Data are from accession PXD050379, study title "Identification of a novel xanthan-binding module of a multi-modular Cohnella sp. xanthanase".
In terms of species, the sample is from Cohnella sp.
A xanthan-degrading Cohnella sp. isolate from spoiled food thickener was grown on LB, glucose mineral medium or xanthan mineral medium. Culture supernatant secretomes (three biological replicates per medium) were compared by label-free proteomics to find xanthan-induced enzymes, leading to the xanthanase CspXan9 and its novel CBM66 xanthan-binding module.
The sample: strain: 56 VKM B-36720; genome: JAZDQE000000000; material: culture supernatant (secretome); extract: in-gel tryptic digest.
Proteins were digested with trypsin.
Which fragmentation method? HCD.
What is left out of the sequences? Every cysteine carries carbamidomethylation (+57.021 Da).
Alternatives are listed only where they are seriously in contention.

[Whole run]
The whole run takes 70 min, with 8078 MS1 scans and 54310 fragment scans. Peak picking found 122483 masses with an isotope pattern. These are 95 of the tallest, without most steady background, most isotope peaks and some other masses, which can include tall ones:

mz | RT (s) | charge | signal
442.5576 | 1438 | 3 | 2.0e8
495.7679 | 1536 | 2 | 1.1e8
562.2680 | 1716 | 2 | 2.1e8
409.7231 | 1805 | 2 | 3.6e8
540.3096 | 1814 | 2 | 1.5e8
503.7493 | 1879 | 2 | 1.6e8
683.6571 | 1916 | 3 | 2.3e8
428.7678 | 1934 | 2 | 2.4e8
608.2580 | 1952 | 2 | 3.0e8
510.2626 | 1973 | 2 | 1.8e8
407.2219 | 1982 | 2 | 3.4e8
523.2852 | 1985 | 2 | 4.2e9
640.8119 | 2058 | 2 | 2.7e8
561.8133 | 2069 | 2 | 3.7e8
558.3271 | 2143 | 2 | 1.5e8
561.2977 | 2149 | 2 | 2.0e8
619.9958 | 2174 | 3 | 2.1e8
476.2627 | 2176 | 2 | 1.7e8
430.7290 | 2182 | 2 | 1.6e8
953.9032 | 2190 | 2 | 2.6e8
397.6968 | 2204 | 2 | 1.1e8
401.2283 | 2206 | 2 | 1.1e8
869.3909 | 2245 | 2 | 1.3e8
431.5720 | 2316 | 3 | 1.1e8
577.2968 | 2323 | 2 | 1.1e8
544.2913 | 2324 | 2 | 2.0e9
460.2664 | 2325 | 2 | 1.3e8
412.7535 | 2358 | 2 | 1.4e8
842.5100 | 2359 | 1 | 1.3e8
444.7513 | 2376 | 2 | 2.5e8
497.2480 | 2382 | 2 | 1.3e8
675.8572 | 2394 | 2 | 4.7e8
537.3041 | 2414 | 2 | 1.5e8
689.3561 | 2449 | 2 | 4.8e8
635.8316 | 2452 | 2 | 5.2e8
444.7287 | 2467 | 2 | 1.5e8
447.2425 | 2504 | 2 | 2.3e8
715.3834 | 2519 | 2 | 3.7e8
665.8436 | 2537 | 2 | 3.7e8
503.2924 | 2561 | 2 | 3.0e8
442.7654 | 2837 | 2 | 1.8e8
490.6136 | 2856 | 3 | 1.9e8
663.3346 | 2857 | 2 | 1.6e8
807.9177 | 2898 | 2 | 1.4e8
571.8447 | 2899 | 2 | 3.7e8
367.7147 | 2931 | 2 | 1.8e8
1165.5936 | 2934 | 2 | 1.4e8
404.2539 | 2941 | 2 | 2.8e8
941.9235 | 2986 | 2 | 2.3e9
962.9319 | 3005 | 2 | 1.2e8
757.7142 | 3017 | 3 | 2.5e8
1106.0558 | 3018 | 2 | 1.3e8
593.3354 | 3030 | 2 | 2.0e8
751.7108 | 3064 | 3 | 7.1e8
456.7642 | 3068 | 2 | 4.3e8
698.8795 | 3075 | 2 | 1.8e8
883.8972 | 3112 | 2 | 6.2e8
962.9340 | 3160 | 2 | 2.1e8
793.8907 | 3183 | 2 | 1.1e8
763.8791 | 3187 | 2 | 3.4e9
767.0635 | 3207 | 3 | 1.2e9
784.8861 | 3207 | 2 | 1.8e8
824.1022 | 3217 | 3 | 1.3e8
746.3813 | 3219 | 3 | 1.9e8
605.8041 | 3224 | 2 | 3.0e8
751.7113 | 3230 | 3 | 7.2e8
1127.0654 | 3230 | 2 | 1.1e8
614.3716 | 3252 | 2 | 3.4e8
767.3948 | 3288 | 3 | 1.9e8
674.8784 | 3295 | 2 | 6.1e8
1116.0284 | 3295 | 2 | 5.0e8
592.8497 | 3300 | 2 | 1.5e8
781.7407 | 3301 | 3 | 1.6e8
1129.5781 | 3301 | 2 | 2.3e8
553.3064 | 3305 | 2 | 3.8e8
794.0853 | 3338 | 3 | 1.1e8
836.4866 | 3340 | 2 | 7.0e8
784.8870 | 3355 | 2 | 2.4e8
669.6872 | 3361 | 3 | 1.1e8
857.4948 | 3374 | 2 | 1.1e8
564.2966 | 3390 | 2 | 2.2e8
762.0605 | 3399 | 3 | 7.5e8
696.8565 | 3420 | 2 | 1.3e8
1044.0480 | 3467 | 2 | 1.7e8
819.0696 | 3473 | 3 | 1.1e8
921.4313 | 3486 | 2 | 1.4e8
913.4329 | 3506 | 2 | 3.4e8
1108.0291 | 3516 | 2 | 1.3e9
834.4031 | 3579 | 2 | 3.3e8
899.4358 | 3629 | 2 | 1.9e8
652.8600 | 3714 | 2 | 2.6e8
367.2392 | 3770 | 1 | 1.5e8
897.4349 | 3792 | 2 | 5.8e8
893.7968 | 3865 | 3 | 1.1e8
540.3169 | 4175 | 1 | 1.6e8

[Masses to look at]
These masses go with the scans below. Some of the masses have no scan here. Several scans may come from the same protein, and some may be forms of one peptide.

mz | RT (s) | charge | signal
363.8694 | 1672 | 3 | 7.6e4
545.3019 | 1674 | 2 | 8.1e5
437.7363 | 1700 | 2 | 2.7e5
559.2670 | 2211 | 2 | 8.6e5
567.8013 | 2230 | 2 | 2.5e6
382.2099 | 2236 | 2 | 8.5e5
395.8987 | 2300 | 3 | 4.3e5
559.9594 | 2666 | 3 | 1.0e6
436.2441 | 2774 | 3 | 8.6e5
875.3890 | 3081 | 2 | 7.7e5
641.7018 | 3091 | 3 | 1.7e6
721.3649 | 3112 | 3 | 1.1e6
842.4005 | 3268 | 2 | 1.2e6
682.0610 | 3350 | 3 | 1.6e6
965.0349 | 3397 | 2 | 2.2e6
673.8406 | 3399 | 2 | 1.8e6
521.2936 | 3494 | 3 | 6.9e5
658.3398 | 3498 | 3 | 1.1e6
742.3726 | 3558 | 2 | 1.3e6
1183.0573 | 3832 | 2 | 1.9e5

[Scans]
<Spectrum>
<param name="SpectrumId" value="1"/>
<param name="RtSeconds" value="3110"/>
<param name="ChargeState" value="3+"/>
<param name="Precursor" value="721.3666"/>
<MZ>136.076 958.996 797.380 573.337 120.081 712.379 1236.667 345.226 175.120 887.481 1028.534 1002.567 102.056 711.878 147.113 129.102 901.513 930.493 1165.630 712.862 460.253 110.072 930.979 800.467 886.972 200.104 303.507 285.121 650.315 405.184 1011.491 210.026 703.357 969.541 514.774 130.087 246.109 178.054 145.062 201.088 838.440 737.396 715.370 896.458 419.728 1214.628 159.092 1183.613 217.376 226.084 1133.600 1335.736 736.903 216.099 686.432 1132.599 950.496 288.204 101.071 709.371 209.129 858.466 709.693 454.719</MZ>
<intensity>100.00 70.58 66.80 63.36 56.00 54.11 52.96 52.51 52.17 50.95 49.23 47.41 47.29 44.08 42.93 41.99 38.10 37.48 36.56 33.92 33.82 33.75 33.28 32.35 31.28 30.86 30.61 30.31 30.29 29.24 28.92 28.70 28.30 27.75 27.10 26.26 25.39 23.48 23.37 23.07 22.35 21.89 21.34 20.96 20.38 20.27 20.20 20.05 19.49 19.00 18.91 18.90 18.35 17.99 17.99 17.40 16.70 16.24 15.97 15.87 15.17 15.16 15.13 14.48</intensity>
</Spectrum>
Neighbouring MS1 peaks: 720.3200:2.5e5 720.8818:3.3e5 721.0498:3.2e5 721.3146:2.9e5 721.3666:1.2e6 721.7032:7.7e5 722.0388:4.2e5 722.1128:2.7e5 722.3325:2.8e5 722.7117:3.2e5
Peak identities: 110.072 imm. H; 136.076 imm. Y; 145.062 b2; 175.120 y1; 216.099 int(TN); 246.109 b3; 285.121 b4-H2O; 288.204 y2; 345.226 y3; 405.184 b10-H2O++; 454.719 b11-H2O++; 460.253 y4; 573.337 y5; 686.432 y6; 715.370 precursor-H2O+++; 736.903 y13++; 800.467 y7; 858.466 y16++; 886.972 y17++; 887.481 y17++ M+1; 901.513 y8; 930.493 y18++; 950.496 y19-NH3++; 958.996 y19++; 1002.567 y9; 1165.630 y10; 1236.667 y11; 1335.736 y12
First choice: SGTGSGGSVHVAYTTNLLDGLR (near certain)
Source protein: Glycoside hydrolase family 3 C-terminal domain-containing protein (KB449_33230, A0ABT6TUG4, Cohnella hashimotonis)

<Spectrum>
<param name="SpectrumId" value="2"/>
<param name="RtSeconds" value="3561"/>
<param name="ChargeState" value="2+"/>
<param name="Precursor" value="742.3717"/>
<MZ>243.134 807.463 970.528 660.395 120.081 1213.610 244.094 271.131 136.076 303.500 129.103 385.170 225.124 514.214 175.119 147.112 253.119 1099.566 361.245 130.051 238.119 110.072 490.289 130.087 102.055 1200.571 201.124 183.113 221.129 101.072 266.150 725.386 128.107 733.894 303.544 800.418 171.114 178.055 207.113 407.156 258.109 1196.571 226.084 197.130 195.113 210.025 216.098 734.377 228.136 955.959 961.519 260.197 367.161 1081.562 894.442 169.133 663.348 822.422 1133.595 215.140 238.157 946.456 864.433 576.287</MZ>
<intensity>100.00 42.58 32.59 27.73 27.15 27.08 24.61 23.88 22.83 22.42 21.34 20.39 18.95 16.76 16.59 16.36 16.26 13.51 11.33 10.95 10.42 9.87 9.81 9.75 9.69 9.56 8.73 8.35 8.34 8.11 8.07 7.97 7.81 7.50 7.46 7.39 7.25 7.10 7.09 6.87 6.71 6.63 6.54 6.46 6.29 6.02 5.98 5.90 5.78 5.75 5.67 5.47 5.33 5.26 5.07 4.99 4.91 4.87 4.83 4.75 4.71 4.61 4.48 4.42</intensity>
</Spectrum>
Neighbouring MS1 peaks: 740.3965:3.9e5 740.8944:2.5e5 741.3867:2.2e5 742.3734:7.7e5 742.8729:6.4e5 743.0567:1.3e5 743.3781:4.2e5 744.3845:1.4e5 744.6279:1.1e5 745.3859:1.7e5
Peak identities: 102.055 imm. E; 120.081 imm. F; 129.103 y1-H2O; 130.051 a1; 130.087 y1-NH3; 136.076 imm. Y; 147.112 y1; 171.114 int(GL); 197.130 int(TL-H2O); 215.140 int(TL); 216.098 int(NE-CO); 226.084 int(NE-H2O); 228.136 int(IN); 243.134 a2; 244.094 int(NE); 253.119 b2-H2O; 260.197 y2; 271.131 b2; 361.245 y3; 367.161 b3-H2O; 385.170 b3; 407.156 int(NEY); 490.289 y4; 514.214 b4; 660.395 y6; 807.463 y7; 970.528 y8; 1081.562 y9-H2O; 1099.566 y9; 1196.571 y10-NH3; 1213.610 y10
First choice: (ac)-DINEYFGLETLK (likely)
Source protein: Small ribosomal subunit protein uS9 (rpsI, A0ABT6TC78, Cohnella hashimotonis), if the peptide is right

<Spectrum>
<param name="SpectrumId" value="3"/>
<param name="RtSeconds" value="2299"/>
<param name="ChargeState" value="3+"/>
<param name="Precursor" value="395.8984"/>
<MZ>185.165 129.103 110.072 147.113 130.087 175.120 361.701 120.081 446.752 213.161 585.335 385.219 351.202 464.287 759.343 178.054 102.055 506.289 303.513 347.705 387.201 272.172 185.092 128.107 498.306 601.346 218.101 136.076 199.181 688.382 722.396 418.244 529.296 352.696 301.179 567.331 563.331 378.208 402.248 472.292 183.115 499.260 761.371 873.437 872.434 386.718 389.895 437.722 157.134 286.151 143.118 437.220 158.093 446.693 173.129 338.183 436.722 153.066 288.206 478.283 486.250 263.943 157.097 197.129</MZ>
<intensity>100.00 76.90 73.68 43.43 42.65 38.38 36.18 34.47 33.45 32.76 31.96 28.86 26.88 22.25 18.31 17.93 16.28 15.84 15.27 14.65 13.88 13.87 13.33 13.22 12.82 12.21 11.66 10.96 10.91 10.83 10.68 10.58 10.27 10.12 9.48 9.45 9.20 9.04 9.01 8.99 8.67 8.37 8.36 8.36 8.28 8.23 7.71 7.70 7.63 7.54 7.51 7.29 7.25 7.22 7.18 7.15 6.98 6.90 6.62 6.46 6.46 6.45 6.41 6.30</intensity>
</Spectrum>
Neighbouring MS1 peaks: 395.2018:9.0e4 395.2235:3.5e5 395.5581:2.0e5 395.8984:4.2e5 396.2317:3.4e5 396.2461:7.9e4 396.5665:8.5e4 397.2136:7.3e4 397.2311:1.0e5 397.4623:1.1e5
Peak identities: 102.055 imm. E; 110.072 imm. H; 120.081 imm. F; 129.103 y1-H2O; 130.087 y1-NH3; 147.113 y1; 185.165 int(VL-CO); 213.161 int(VL); 286.151 b2; 301.179 y5++; 338.183 int(LSH); 351.202 y3; 352.696 b6-H2O++; 361.701 b6++; 385.219 b3; 389.895 precursor-H2O+++; 418.244 b7++; 446.752 b8++; 464.287 y4; 498.306 b4; 506.289 y9-H2O++; 567.331 b5-H2O; 585.335 b5; 601.346 y5; 688.382 y6; 722.396 b6
First choice: REVLSHLGFK (near certain)
Source protein: GNAT family N-acetyltransferase (KB449_11805, A0ABT6TI67, Cohnella hashimotonis)

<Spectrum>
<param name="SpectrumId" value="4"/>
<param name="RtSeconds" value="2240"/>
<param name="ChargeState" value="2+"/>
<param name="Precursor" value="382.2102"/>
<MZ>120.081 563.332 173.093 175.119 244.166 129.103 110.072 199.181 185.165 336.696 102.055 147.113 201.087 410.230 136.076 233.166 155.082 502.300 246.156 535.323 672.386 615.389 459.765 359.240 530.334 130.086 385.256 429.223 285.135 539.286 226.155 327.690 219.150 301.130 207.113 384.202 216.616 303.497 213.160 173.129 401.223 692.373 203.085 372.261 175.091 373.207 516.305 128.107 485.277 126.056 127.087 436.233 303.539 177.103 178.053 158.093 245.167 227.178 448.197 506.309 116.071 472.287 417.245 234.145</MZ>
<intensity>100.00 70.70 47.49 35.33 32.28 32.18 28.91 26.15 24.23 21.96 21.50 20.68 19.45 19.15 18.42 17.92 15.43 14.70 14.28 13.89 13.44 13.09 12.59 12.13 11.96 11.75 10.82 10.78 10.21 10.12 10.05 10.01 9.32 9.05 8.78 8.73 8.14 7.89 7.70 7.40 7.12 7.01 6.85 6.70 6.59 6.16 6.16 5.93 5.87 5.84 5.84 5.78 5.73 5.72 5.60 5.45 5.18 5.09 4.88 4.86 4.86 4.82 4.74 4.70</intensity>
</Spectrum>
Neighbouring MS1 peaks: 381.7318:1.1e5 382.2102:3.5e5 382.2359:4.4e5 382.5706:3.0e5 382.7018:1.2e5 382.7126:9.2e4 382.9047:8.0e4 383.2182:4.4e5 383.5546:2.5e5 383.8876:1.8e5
Peak identities: 102.055 imm. E; 120.081 imm. F; 158.093 y1-NH3; 173.093 a2; 175.119 y1; 201.087 b2; 246.156 y2; 359.240 y3; 373.207 precursor-H2O++; 506.309 y4; 563.332 y5; 692.373 y6
First choice: AEGFLAR (very likely)
Source protein: Peptide deformylase (def, A0ABT6TLH8, Cohnella hashimotonis)

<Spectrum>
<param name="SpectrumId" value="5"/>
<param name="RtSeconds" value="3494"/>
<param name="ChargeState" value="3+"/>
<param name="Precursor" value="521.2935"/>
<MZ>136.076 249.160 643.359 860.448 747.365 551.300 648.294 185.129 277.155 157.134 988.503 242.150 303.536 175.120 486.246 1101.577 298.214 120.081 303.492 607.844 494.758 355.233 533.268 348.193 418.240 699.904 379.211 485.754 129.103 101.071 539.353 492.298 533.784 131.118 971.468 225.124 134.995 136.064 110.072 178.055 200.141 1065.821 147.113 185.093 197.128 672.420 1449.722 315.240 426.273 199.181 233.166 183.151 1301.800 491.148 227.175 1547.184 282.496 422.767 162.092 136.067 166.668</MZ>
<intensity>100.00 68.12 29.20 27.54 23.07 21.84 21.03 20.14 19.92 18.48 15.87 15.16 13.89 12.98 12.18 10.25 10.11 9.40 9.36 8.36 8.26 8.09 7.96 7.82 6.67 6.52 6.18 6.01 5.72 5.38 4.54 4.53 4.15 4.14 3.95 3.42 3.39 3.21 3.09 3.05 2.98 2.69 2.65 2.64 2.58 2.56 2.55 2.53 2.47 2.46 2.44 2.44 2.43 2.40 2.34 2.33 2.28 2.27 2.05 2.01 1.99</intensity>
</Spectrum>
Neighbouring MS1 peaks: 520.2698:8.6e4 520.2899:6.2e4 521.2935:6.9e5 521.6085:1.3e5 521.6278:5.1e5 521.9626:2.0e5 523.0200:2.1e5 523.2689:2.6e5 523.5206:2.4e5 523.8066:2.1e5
Peak identities: 129.103 y1-H2O; 136.076 imm. Y; 147.113 y1; 157.134 int(AL-CO); 185.129 int(AL); 199.181 int(LI-CO); 227.175 int(LI); 242.150 y4-H2O++; 249.160 a2; 277.155 b2; 298.214 int(ALI); 348.193 b3; 485.754 y8-H2O++; 486.246 y8-NH3++; 494.758 y8++; 551.300 y9++; 607.844 y10++; 643.359 y11++; 988.503 y8
First choice: LYALIRESDPKEK (likely)
Source protein: histidine kinase (DFP98_102363, A0A3D9KNI3, Cohnella phaseoli), if the peptide is right

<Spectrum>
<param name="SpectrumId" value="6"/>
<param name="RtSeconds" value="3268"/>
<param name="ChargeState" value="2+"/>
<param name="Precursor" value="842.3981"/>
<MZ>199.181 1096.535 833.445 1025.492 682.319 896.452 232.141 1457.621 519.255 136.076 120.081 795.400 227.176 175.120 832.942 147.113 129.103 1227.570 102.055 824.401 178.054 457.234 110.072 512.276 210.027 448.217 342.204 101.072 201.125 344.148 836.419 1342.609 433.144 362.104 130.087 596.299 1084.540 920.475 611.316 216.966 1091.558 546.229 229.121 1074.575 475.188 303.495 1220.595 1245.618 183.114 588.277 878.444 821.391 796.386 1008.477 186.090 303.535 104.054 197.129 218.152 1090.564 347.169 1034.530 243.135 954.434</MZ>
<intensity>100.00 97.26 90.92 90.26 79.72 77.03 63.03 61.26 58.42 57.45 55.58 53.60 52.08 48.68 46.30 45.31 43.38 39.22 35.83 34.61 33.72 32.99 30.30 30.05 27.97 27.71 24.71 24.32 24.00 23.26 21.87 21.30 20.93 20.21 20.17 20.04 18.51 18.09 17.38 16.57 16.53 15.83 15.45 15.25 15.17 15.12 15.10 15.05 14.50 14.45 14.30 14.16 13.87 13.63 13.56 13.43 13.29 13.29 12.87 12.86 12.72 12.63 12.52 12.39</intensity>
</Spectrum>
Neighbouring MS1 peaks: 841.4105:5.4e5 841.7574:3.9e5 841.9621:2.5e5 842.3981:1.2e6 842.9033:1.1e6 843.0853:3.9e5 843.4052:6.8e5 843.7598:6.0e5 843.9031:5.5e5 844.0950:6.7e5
Peak identities: 102.055 imm. E; 104.054 imm. M; 136.076 imm. Y; 175.120 y1; 199.181 a2; 201.125 int(LD-CO); 227.176 b2; 229.121 int(LD); 232.141 y2; 342.204 b3; 344.148 int(LDD); 347.169 y3; 362.104 int(DDM); 433.144 int(DDMA); 448.217 y4; 457.234 b4; 475.188 int(LDDM); 519.255 y5; 588.277 b5; 682.319 y6; 795.400 y7; 878.444 y8-H2O; 896.452 y8; 1008.477 y9-NH3; 1025.492 y9; 1096.535 y10; 1227.570 y11; 1342.609 y12; 1457.621 y13
First choice: LLDDMAETLYATDGR (near certain)
Source protein: Peptide deformylase (def, A0ABT6TLH8, Cohnella hashimotonis)

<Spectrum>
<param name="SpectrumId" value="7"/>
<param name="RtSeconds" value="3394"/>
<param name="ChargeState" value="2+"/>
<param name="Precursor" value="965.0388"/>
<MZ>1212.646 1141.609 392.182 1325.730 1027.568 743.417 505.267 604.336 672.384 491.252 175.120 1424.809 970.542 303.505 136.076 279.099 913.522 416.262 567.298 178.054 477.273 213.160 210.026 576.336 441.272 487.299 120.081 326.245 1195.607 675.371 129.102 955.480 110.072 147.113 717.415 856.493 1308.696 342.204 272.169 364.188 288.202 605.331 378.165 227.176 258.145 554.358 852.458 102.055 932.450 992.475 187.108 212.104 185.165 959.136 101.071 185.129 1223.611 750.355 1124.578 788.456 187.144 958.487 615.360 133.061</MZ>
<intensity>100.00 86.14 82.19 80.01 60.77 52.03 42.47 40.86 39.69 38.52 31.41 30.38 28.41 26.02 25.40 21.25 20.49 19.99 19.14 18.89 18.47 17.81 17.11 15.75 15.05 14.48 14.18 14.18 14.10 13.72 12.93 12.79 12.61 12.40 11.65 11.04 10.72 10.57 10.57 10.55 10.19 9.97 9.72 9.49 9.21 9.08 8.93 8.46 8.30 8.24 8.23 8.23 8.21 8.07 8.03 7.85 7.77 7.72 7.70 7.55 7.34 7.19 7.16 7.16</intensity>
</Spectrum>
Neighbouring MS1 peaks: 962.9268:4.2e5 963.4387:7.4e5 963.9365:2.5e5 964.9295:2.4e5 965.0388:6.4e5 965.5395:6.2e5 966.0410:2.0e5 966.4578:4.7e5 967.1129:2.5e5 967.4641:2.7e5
Peak identities: 101.071 imm. Q; 136.076 imm. Y; 175.120 y1; 185.129 int(LA); 185.165 int(IV-CO); 213.160 int(IV); 227.176 int(II); 279.099 b2; 288.202 y2; 326.245 int(IIV); 342.204 int(DII); 364.188 a3; 392.182 b3; 416.262 y4; 441.272 int(DIIV); 477.273 a4; 487.299 y5; 505.267 b4; 576.336 a5; 604.336 b5; 615.360 y6; 672.384 y7; 717.415 b6; 743.417 y8; 788.456 b7; 856.493 y9; 913.522 y10; 970.542 y11; 1027.568 y12; 1124.578 y13-NH3; 1141.609 y13; 1195.607 y14-NH3; 1212.646 y14; 1308.696 y15-NH3; 1325.730 y15; 1424.809 y16
First choice: YDIIVLANGGGIAGQAGAIR (near certain)
Source protein: Small ribosomal subunit protein uS9 (rpsI, A0ABT6TC78, Cohnella hashimotonis)

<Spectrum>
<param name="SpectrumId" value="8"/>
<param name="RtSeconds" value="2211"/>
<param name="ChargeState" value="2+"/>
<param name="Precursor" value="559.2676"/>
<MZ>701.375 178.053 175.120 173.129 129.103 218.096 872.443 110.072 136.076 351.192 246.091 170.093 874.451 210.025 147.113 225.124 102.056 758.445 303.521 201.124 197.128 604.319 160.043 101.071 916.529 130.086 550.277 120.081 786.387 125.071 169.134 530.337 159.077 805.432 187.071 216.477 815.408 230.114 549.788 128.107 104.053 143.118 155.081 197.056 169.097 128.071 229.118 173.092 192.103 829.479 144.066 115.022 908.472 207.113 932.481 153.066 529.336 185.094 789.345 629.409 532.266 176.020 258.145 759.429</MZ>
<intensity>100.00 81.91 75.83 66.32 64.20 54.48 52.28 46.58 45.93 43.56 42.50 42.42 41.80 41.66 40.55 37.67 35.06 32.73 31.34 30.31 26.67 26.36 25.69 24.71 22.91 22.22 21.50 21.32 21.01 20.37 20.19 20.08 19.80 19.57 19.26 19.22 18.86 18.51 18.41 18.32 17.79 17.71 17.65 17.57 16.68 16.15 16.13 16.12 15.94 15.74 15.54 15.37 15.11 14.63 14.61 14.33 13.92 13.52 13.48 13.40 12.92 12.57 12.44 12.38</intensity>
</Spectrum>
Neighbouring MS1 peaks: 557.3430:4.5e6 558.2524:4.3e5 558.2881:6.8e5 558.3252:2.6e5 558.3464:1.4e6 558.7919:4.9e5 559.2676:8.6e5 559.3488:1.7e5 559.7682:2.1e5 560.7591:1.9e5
Peak identities: 104.053 imm. M; 120.081 imm. F; 175.120 y1; 218.096 a2; 246.091 b2; 351.192 y6++; 604.319 y5; 701.375 y6; 815.408 y7; 872.443 y8
First choice: NMGNPPFANR (very likely)
Source protein: Bacillithiol biosynthesis deacetylase BshB2 (bshB2, A0ABT6TLH7, Cohnella hashimotonis)

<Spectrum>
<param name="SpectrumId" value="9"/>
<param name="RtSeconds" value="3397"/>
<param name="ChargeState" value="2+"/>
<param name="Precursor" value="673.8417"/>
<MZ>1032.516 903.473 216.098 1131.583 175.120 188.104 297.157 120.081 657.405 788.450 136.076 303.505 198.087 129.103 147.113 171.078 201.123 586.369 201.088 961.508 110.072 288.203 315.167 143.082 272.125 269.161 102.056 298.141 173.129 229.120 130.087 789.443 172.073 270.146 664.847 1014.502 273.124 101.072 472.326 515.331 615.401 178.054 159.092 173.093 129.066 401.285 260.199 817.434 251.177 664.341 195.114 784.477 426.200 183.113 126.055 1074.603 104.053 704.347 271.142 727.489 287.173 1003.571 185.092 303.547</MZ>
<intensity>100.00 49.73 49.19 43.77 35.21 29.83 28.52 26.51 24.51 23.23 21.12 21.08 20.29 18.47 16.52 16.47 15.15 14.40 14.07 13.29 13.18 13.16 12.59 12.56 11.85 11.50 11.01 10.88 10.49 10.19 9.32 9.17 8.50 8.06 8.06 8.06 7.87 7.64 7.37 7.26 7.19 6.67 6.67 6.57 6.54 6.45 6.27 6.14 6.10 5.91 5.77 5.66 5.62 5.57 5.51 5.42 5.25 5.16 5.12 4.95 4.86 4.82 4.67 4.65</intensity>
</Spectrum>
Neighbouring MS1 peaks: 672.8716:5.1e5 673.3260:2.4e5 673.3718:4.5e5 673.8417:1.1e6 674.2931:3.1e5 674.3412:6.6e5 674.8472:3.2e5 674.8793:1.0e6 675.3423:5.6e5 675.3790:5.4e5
Peak identities: 102.056 imm. E; 104.053 imm. M; 173.129 int(TV-CO); 175.120 y1; 183.113 int(TV-H2O); 188.104 a2; 198.087 b2-H2O; 201.123 int(TV); 216.098 b2; 229.120 int(VE); 287.173 a3; 288.203 y2; 297.157 b3-H2O; 298.141 b3-NH3; 315.167 b3; 401.285 y3; 426.200 b4-H2O; 472.326 y4; 586.369 y5; 657.405 y6; 788.450 y7; 903.473 y8; 1014.502 y9-H2O; 1032.516 y9; 1131.583 y10
First choice: NTVEDMANAIIR (near certain)
Source protein: Gfo/Idh/MocA family oxidoreductase (KB449_22940, A0ABT6TM46, Cohnella hashimotonis)

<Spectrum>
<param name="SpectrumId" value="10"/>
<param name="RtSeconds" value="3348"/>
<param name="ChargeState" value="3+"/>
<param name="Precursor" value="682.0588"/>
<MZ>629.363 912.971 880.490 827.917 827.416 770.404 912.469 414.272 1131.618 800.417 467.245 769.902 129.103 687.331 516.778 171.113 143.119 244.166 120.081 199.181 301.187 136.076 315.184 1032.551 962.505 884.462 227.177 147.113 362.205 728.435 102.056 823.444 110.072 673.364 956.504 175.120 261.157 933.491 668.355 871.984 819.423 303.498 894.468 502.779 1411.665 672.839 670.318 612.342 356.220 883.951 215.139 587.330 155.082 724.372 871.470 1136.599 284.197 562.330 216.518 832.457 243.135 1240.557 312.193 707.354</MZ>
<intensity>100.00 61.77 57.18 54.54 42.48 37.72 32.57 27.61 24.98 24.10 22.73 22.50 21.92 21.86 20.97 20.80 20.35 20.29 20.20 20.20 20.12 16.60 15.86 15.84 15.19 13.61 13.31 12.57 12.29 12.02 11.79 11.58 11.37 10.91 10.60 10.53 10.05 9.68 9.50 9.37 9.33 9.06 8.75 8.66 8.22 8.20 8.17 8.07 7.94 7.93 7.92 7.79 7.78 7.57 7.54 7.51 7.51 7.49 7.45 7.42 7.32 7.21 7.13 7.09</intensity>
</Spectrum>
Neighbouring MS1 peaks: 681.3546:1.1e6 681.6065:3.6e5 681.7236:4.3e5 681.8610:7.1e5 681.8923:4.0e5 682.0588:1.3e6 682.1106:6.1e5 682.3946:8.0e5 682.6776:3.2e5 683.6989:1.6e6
Peak identities: 102.056 imm. E; 110.072 imm. H; 129.103 y1-H2O; 143.119 a2; 147.113 y1; 171.113 b2; 261.157 y2; 284.197 b3; 312.193 int(IPT); 315.184 y6++; 362.205 y3; 587.330 y16+++; 612.342 y6-NH3; 629.363 y6; 668.355 y12++; 728.435 y7; 823.444 y15-NH3++; 871.984 y16-NH3++; 880.490 y16++
First choice: LGIPTLLHEQNVVPGLTNK as its M+1 isotope (very likely)
Source protein: UDP-N-acetylglucosamine--N-acetylmuramyl-(pentapeptide) pyrophosphoryl-undecaprenol N-acetylglucosamine transferase (murG, A0ABT6TI88, Cohnella hashimotonis)

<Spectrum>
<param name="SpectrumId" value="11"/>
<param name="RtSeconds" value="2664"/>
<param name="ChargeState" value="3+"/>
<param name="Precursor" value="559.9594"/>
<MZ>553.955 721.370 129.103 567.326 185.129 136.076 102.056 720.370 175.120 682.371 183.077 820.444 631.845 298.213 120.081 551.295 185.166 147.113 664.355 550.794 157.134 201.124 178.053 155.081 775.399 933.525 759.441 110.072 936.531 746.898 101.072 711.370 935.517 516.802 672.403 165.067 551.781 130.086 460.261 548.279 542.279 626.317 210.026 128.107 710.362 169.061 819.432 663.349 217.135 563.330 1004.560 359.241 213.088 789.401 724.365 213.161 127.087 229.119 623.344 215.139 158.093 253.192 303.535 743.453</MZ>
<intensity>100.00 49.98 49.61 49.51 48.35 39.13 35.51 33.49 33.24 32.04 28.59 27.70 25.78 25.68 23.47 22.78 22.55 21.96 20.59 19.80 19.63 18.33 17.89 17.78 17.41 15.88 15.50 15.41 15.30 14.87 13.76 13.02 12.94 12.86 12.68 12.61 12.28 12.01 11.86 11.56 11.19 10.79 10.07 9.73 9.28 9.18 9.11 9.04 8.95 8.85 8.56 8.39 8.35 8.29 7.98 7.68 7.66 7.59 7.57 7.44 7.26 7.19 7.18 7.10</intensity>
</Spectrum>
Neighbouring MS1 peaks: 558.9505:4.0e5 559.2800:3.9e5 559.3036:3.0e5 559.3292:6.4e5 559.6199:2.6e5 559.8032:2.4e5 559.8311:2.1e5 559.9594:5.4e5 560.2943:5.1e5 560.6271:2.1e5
Against scan 4, the neutral mass is about 914.45 Da heavier. Recurring here: scan 4's y1, y3 and y5.
Peak identities: 101.072 a1; 102.056 imm. E; 120.081 imm. F; 158.093 a2; 169.061 b2-NH3; 175.120 y1; 359.241 y3; 460.261 y8++; 516.802 y9++; 553.955 precursor-H2O+++; 563.330 y5; 567.326 y10++; 631.845 y11++; 682.371 y12++; 746.898 y13++; 775.399 y14++
First choice: QGETETIRAEGFLAR (near certain)
Source protein: Peptide deformylase (def, A0ABT6TLH8, Cohnella hashimotonis)
Likely interfering peptide: IALVGPYGQAK [z=2] - 147.113 y1; 185.129 b2; 298.213 b3; 663.349 y6; 720.370 y7; 819.432 y8

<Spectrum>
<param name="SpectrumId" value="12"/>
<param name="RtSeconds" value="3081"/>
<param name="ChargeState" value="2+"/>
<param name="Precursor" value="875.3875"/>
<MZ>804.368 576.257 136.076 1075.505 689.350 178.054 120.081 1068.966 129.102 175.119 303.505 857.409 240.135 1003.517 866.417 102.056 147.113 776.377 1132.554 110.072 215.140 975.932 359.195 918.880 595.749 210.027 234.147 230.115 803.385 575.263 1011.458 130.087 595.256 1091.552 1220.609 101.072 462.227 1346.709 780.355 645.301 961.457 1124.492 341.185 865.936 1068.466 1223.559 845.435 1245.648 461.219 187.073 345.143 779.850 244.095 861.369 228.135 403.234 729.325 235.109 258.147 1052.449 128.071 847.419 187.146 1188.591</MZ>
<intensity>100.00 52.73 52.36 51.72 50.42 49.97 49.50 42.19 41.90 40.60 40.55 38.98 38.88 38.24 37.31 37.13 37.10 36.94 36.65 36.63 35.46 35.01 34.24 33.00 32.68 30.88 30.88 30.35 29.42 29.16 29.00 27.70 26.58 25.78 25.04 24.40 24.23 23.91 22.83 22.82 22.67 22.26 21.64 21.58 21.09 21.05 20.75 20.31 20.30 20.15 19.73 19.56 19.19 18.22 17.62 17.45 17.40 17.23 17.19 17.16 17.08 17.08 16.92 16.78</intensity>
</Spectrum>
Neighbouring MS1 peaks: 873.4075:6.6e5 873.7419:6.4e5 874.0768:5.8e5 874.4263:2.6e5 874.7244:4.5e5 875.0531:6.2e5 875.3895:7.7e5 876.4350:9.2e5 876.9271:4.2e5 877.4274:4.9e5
Peak identities: 102.056 imm. E; 120.081 imm. F; 136.076 imm. Y; 175.119 y1; 187.073 b2; 776.377 y6; 847.419 y7; 961.457 y8; 1075.505 y9; 1188.591 y10
First choice: ADMDEINNAGAYFYR (near certain)
Source protein: DUF3048 domain-containing protein (KB449_24665, A0ABT6TMS5, Cohnella hashimotonis)

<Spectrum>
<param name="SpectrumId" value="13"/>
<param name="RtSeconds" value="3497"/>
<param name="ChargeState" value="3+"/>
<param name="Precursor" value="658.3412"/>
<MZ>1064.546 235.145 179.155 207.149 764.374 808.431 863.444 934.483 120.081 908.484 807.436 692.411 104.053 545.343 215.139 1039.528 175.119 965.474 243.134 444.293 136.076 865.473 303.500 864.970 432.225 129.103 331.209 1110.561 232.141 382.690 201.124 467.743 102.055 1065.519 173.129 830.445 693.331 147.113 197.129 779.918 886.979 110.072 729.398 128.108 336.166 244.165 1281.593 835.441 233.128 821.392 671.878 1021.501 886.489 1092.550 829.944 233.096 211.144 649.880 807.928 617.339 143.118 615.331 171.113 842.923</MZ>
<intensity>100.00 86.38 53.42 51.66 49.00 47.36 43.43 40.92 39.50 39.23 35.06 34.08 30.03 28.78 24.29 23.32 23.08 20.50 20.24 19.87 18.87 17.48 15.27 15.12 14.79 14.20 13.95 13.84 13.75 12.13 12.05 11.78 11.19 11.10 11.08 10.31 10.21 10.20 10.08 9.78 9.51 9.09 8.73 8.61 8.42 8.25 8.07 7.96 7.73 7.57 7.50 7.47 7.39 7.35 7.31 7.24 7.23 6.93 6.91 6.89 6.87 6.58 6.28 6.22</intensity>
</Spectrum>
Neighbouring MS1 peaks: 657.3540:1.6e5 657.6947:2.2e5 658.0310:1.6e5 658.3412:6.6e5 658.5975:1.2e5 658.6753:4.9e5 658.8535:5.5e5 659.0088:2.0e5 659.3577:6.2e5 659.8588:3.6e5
Peak identities: 102.055 imm. E; 104.053 imm. M; 120.081 imm. F; 136.076 imm. Y; 143.118 int(AV-CO); 171.113 int(AV); 175.119 y1; 197.129 int(TI-H2O); 215.139 int(TI); 232.141 y2; 233.096 int(MT); 331.209 y3; 382.690 b6++; 432.225 b7++; 444.293 y4; 467.743 b8++; 545.343 y5; 692.411 y6; 693.331 b5; 764.374 b6; 807.436 y7; 863.444 b7; 908.484 y8; 934.483 b8; 1039.528 y9; 1065.519 b9; 1092.550 y10-H2O; 1110.561 y10; 1281.593 b11
First choice: YRPEFAVAMTDFTIVGR (near certain)
Source protein: GNAT family N-acetyltransferase (KB449_11805, A0ABT6TI67, Cohnella hashimotonis)

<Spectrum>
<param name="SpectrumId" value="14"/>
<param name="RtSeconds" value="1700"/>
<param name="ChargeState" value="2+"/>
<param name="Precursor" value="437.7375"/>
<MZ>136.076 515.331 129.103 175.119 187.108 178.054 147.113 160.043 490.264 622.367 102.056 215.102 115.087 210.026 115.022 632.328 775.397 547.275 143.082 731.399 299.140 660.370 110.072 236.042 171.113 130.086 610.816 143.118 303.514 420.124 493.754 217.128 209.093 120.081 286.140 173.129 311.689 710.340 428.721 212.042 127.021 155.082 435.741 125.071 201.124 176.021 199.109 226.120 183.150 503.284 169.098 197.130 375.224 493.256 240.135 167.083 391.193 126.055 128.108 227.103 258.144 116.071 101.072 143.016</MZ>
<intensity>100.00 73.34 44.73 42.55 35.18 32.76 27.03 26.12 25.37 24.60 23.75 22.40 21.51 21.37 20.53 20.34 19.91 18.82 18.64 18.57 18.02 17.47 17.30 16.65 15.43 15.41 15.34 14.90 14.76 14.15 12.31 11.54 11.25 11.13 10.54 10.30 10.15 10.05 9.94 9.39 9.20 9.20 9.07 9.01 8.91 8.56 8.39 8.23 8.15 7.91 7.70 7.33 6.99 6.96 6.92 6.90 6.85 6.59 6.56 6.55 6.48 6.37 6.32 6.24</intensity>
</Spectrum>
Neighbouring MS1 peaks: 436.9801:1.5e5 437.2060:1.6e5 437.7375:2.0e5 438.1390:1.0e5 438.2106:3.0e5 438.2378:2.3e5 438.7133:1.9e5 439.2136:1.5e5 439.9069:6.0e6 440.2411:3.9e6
Peak identities: 102.056 imm. E; 175.119 y1; 187.108 a2; 215.102 b2; 258.144 a3; 286.140 b3; 391.193 y3; 490.264 y4; 660.370 y6; 775.397 y7
First choice: VDAVVSER (near certain)
Source protein: Glycoside hydrolase family 3 C-terminal domain-containing protein (KB449_33230, A0ABT6TUG4, Cohnella hashimotonis)

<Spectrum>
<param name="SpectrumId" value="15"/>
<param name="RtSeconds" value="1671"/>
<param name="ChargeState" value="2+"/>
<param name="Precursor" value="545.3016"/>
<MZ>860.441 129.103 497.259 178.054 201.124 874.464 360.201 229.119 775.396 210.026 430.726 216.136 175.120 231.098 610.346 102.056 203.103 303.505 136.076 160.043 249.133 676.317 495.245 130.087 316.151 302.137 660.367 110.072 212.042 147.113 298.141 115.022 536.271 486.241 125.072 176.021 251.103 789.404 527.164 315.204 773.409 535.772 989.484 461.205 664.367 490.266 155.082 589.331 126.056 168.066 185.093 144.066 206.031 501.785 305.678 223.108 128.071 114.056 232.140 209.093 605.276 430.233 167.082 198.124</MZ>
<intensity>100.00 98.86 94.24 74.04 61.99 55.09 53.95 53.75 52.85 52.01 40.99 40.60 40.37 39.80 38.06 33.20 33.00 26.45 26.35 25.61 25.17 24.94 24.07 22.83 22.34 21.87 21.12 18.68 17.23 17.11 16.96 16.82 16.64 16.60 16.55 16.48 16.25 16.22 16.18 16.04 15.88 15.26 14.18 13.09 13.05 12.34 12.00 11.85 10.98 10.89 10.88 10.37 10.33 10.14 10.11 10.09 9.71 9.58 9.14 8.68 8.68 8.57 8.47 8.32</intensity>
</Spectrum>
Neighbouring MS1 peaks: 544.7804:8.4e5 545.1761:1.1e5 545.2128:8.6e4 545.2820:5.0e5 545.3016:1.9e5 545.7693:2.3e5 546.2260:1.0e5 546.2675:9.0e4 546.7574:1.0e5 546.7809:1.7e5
Compared with scan 14, this peptide measures about 215.13 Da heavier. Shared peaks include scan 14's y1, y4, y6 and y7. Shifted by that mass: scan 14's b2 to 430.233 (b4 here).
Peak identities: 102.056 imm. E; 175.120 y1; 198.124 b2-H2O; 216.136 b2; 315.204 b3; 430.233 b4; 490.266 y4; 501.785 y9++; 589.331 y5; 660.367 y6; 775.396 y7; 874.464 y8
First choice: SKVDAVVSER (near certain)
Source protein: Glycoside hydrolase family 3 C-terminal domain-containing protein (KB449_33230, A0ABT6TUG4, Cohnella hashimotonis)
Likely interfering peptide: VESYIHGAGR [z=2] - 229.119 b2; 232.140 y2; 316.151 b3; 360.201 y4; 497.259 y5; 610.346 y6; 773.409 y7; 860.441 y8; 989.484 y9

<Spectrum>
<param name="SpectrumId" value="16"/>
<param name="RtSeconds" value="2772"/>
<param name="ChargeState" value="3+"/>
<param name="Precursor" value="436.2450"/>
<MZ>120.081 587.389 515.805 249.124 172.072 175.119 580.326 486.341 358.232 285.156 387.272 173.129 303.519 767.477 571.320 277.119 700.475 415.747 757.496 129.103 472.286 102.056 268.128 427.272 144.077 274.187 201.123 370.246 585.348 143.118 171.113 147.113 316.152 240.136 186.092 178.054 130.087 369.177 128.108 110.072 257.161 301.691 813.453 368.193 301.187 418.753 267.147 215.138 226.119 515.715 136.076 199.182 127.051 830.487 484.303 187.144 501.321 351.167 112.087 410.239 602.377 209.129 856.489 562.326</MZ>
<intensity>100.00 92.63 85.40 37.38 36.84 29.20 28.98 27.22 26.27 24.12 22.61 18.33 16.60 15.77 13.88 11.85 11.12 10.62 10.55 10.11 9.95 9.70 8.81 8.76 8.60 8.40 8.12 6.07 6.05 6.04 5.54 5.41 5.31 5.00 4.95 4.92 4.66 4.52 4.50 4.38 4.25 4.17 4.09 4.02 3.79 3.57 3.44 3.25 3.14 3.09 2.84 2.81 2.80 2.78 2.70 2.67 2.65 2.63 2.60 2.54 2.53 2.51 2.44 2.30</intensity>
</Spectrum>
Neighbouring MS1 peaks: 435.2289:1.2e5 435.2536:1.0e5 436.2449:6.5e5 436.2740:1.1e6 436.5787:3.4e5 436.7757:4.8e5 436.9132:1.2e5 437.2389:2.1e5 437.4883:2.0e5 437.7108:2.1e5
Peak identities: 102.056 imm. E; 112.087 imm. R-NH3; 120.081 imm. F; 143.118 int(GI-CO); 171.113 int(GI); 173.129 int(SI-CO); 175.119 y1; 187.144 int(IT-CO); 201.123 int(SI); 215.138 int(IT); 249.124 a2; 277.119 b2; 301.691 y5++; 316.152 int(SID); 358.232 y6++; 415.747 y7++; 472.286 y8++; 484.303 y4-NH3; 501.321 y4; 515.805 y9++; 571.320 y10-H2O++; 580.326 y10++; 585.348 y5-NH3; 602.377 y5; 813.453 y7-NH3; 830.487 y7
First choice: FESIDITGIRR (near certain)
Source protein: UDP-N-acetylglucosamine--N-acetylmuramyl-(pentapeptide) pyrophosphoryl-undecaprenol N-acetylglucosamine transferase (murG, A0ABT6TI88, Cohnella hashimotonis)
Likely interfering peptide: NGLTVLVR [z=2] - 172.072 b2; 274.187 y2; 285.156 b3; 387.272 y3; 486.341 y4; 587.389 y5; 700.475 y6; 757.496 y7

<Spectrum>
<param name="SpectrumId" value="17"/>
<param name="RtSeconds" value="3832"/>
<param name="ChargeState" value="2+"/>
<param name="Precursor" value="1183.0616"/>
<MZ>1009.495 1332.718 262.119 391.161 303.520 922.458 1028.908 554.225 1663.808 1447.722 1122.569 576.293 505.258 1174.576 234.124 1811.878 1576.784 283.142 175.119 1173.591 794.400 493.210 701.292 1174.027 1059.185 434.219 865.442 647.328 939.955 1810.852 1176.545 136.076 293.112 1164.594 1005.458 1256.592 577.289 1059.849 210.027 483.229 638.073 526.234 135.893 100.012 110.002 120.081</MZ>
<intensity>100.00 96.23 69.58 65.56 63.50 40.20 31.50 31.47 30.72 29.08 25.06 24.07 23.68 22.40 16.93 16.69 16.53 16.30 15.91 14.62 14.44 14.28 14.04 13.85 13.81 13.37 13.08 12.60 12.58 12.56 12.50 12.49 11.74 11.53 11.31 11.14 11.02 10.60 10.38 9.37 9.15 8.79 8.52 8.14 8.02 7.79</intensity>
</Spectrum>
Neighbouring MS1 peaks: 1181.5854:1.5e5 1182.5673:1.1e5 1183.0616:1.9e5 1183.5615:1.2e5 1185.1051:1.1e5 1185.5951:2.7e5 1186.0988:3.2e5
Peak identities: 120.081 imm. F; 136.076 imm. Y; 175.119 y1; 234.124 a2; 262.119 b2; 293.112 int(EY); 391.161 b3; 434.219 y3; 505.258 y4; 526.234 a4; 554.225 b4; 576.293 y5; 647.328 y6; 701.292 b5; 794.400 y7; 865.442 y8; 922.458 y9; 1009.495 y10; 1122.569 y11; 1174.027 precursor-NH3++; 1332.718 y13; 1447.722 y14; 1576.784 y15; 1663.808 y16
First choice: NFEYFSEDPLISGAFAAACVR as its M+1 isotope (near certain)
Source protein: Glycoside hydrolase family 3 C-terminal domain-containing protein (KB449_33230, A0ABT6TUG4, Cohnella hashimotonis)

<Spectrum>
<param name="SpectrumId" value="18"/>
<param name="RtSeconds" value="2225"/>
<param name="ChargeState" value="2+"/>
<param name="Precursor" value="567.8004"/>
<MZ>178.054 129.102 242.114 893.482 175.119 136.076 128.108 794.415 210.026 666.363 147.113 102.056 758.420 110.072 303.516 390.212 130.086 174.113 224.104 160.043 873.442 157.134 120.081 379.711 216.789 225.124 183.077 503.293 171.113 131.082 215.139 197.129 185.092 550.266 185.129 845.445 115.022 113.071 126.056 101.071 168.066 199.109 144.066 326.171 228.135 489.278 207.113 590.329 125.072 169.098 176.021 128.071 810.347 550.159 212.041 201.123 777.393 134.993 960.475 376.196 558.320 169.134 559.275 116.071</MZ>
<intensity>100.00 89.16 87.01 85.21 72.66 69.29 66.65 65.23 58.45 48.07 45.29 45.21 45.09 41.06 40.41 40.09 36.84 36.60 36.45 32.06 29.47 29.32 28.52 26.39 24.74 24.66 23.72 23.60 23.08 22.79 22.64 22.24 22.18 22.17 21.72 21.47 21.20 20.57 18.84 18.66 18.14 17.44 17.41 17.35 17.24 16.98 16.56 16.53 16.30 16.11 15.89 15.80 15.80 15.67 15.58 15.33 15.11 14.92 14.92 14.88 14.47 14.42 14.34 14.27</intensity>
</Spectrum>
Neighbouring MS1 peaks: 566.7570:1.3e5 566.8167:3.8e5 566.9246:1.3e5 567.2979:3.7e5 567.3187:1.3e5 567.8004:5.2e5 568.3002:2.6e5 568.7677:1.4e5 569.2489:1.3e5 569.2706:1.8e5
Peak identities: 101.071 imm. Q; 136.076 imm. Y; 175.119 y1; 224.104 b2-H2O; 242.114 b2; 390.212 y4; 503.293 y5; 666.363 y6; 777.393 y7-NH3; 794.415 y7; 893.482 y8; 960.475 b9
First choice: (ac)-AQVQYIGTGR (likely); (ac)-AQVQYLGTGR (long shot)
Leucine and isoleucine cannot be told apart here.
Source protein: Small ribosomal subunit protein uS9 (rpsI, A0ABT6TC78, Cohnella hashimotonis)

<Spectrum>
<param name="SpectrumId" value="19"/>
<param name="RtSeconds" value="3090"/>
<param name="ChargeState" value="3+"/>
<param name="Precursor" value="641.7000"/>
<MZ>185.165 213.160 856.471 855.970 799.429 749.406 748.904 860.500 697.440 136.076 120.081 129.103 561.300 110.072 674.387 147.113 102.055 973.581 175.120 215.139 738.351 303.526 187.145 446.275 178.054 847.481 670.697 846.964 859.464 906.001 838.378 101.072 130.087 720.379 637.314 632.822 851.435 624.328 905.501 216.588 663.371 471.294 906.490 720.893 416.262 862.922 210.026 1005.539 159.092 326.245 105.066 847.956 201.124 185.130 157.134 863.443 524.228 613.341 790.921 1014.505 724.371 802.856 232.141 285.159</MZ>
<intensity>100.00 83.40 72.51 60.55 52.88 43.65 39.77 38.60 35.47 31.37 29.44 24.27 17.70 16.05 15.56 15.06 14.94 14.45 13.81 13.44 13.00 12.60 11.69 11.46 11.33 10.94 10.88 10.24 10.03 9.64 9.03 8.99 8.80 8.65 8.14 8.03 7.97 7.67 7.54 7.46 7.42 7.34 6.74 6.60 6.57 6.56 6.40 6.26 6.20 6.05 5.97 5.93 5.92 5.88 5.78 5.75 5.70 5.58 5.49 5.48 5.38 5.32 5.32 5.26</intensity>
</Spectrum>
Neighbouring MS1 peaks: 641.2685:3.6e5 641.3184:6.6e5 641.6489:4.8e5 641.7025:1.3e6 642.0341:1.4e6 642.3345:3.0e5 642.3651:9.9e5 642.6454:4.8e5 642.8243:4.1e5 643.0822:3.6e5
Peak identities: 110.072 imm. H; 136.076 imm. Y; 157.134 int(AL-CO); 175.120 y1; 185.130 int(AL); 185.165 a2; 187.145 int(LT-CO); 213.160 b2; 215.139 int(LT); 232.141 y2; 326.245 b3; 416.262 y4; 663.371 y13++; 697.440 y7; 748.904 y16++; 749.406 y16++ M+1; 790.921 y17-NH3++; 799.429 y17++; 846.964 y18-H2O++; 855.970 y18++; 856.471 y18++ M+1; 860.500 y8; 905.501 y19++; 906.001 y19++ M+1; 973.581 y9
First choice: IVLTGGGTGGHIYPALAIGR (near certain)
Source protein: UDP-N-acetylglucosamine--N-acetylmuramyl-(pentapeptide) pyrophosphoryl-undecaprenol N-acetylglucosamine transferase (murG, A0ABT6TI88, Cohnella hashimotonis)

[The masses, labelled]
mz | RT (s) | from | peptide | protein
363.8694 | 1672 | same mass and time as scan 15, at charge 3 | SKVDAVVSER | Glycoside hydrolase family 3 C-terminal domain-containing protein (A0ABT6TUG4)
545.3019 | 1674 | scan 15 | SKVDAVVSER | Glycoside hydrolase family 3 C-terminal domain-containing protein (A0ABT6TUG4)
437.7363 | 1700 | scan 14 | VDAVVSER | Glycoside hydrolase family 3 C-terminal domain-containing protein (A0ABT6TUG4)
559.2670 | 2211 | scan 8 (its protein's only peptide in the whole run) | NMGNPPFANR | bshB2 (rests on one peptide)
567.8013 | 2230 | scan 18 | (ac)-AQVQYIGTGR (I or L uncertain) | rpsI
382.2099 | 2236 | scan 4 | AEGFLAR | def
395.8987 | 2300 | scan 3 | REVLSHLGFK | GNAT family N-acetyltransferase (A0ABT6TI67)
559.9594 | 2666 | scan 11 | QGETETIRAEGFLAR | def
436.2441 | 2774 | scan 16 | FESIDITGIRR | murG
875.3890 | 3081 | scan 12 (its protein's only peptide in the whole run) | ADMDEINNAGAYFYR | DUF3048 domain-containing protein (A0ABT6TMS5) (rests on one peptide)
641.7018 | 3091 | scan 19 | IVLTGGGTGGHIYPALAIGR | murG
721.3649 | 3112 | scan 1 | SGTGSGGSVHVAYTTNLLDGLR | Glycoside hydrolase family 3 C-terminal domain-containing protein (A0ABT6TUG4)
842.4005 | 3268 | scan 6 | LLDDMAETLYATDGR | def
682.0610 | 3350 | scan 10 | LGIPTLLHEQNVVPGLTNK as its M+1 isotope | murG
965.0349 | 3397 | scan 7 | YDIIVLANGGGIAGQAGAIR | rpsI
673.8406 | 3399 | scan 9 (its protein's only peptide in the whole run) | NTVEDMANAIIR | Gfo/Idh/MocA family oxidoreductase (A0ABT6TM46) (rests on one peptide)
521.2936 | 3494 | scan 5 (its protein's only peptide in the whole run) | LYALIRESDPKEK (uncertain) | histidine kinase (A0A3D9KNI3), if the peptide is right (rests on one peptide)
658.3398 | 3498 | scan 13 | YRPEFAVAMTDFTIVGR | GNAT family N-acetyltransferase (A0ABT6TI67)
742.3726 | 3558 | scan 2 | (ac)-DINEYFGLETLK (uncertain) | rpsI, if the peptide is right
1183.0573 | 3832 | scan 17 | NFEYFSEDPLISGAFAAACVR as its M+1 isotope | Glycoside hydrolase family 3 C-terminal domain-containing protein (A0ABT6TUG4)

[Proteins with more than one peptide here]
- Scans 1, 14, 15 and 17: 4 peptides of Glycoside hydrolase family 3 C-terminal domain-containing protein (KB449_33230, A0ABT6TUG4, Cohnella hashimotonis). These scans cover residues 56-77, 613-633 and 657-666 of its 931 residues.
- Scans 3 and 13: 2 peptides of GNAT family N-acetyltransferase (KB449_11805, A0ABT6TI67, Cohnella hashimotonis). These scans cover residues 64-80 and 139-148 of its 224 residues.
- Scans 4, 6 and 11: 3 peptides of Peptide deformylase (def, A0ABT6TLH8, Cohnella hashimotonis). These scans cover residues 31-45 and 113-127 of its 175 residues.
- Scans 7 and 18: 2 peptides of Small ribosomal subunit protein uS9 (rpsI, A0ABT6TC78, Cohnella hashimotonis). These scans cover residues 2-11 and 61-80 of its 130 residues. Scan 2 may belong here too.
- Scans 10, 16 and 19: 3 peptides of UDP-N-acetylglucosamine--N-acetylmuramyl-(pentapeptide) pyrophosphoryl-undecaprenol N-acetylglucosamine transferase (murG, A0ABT6TI88, Cohnella hashimotonis). These scans cover residues 3-22, 54-64 and 114-132 of its 369 residues.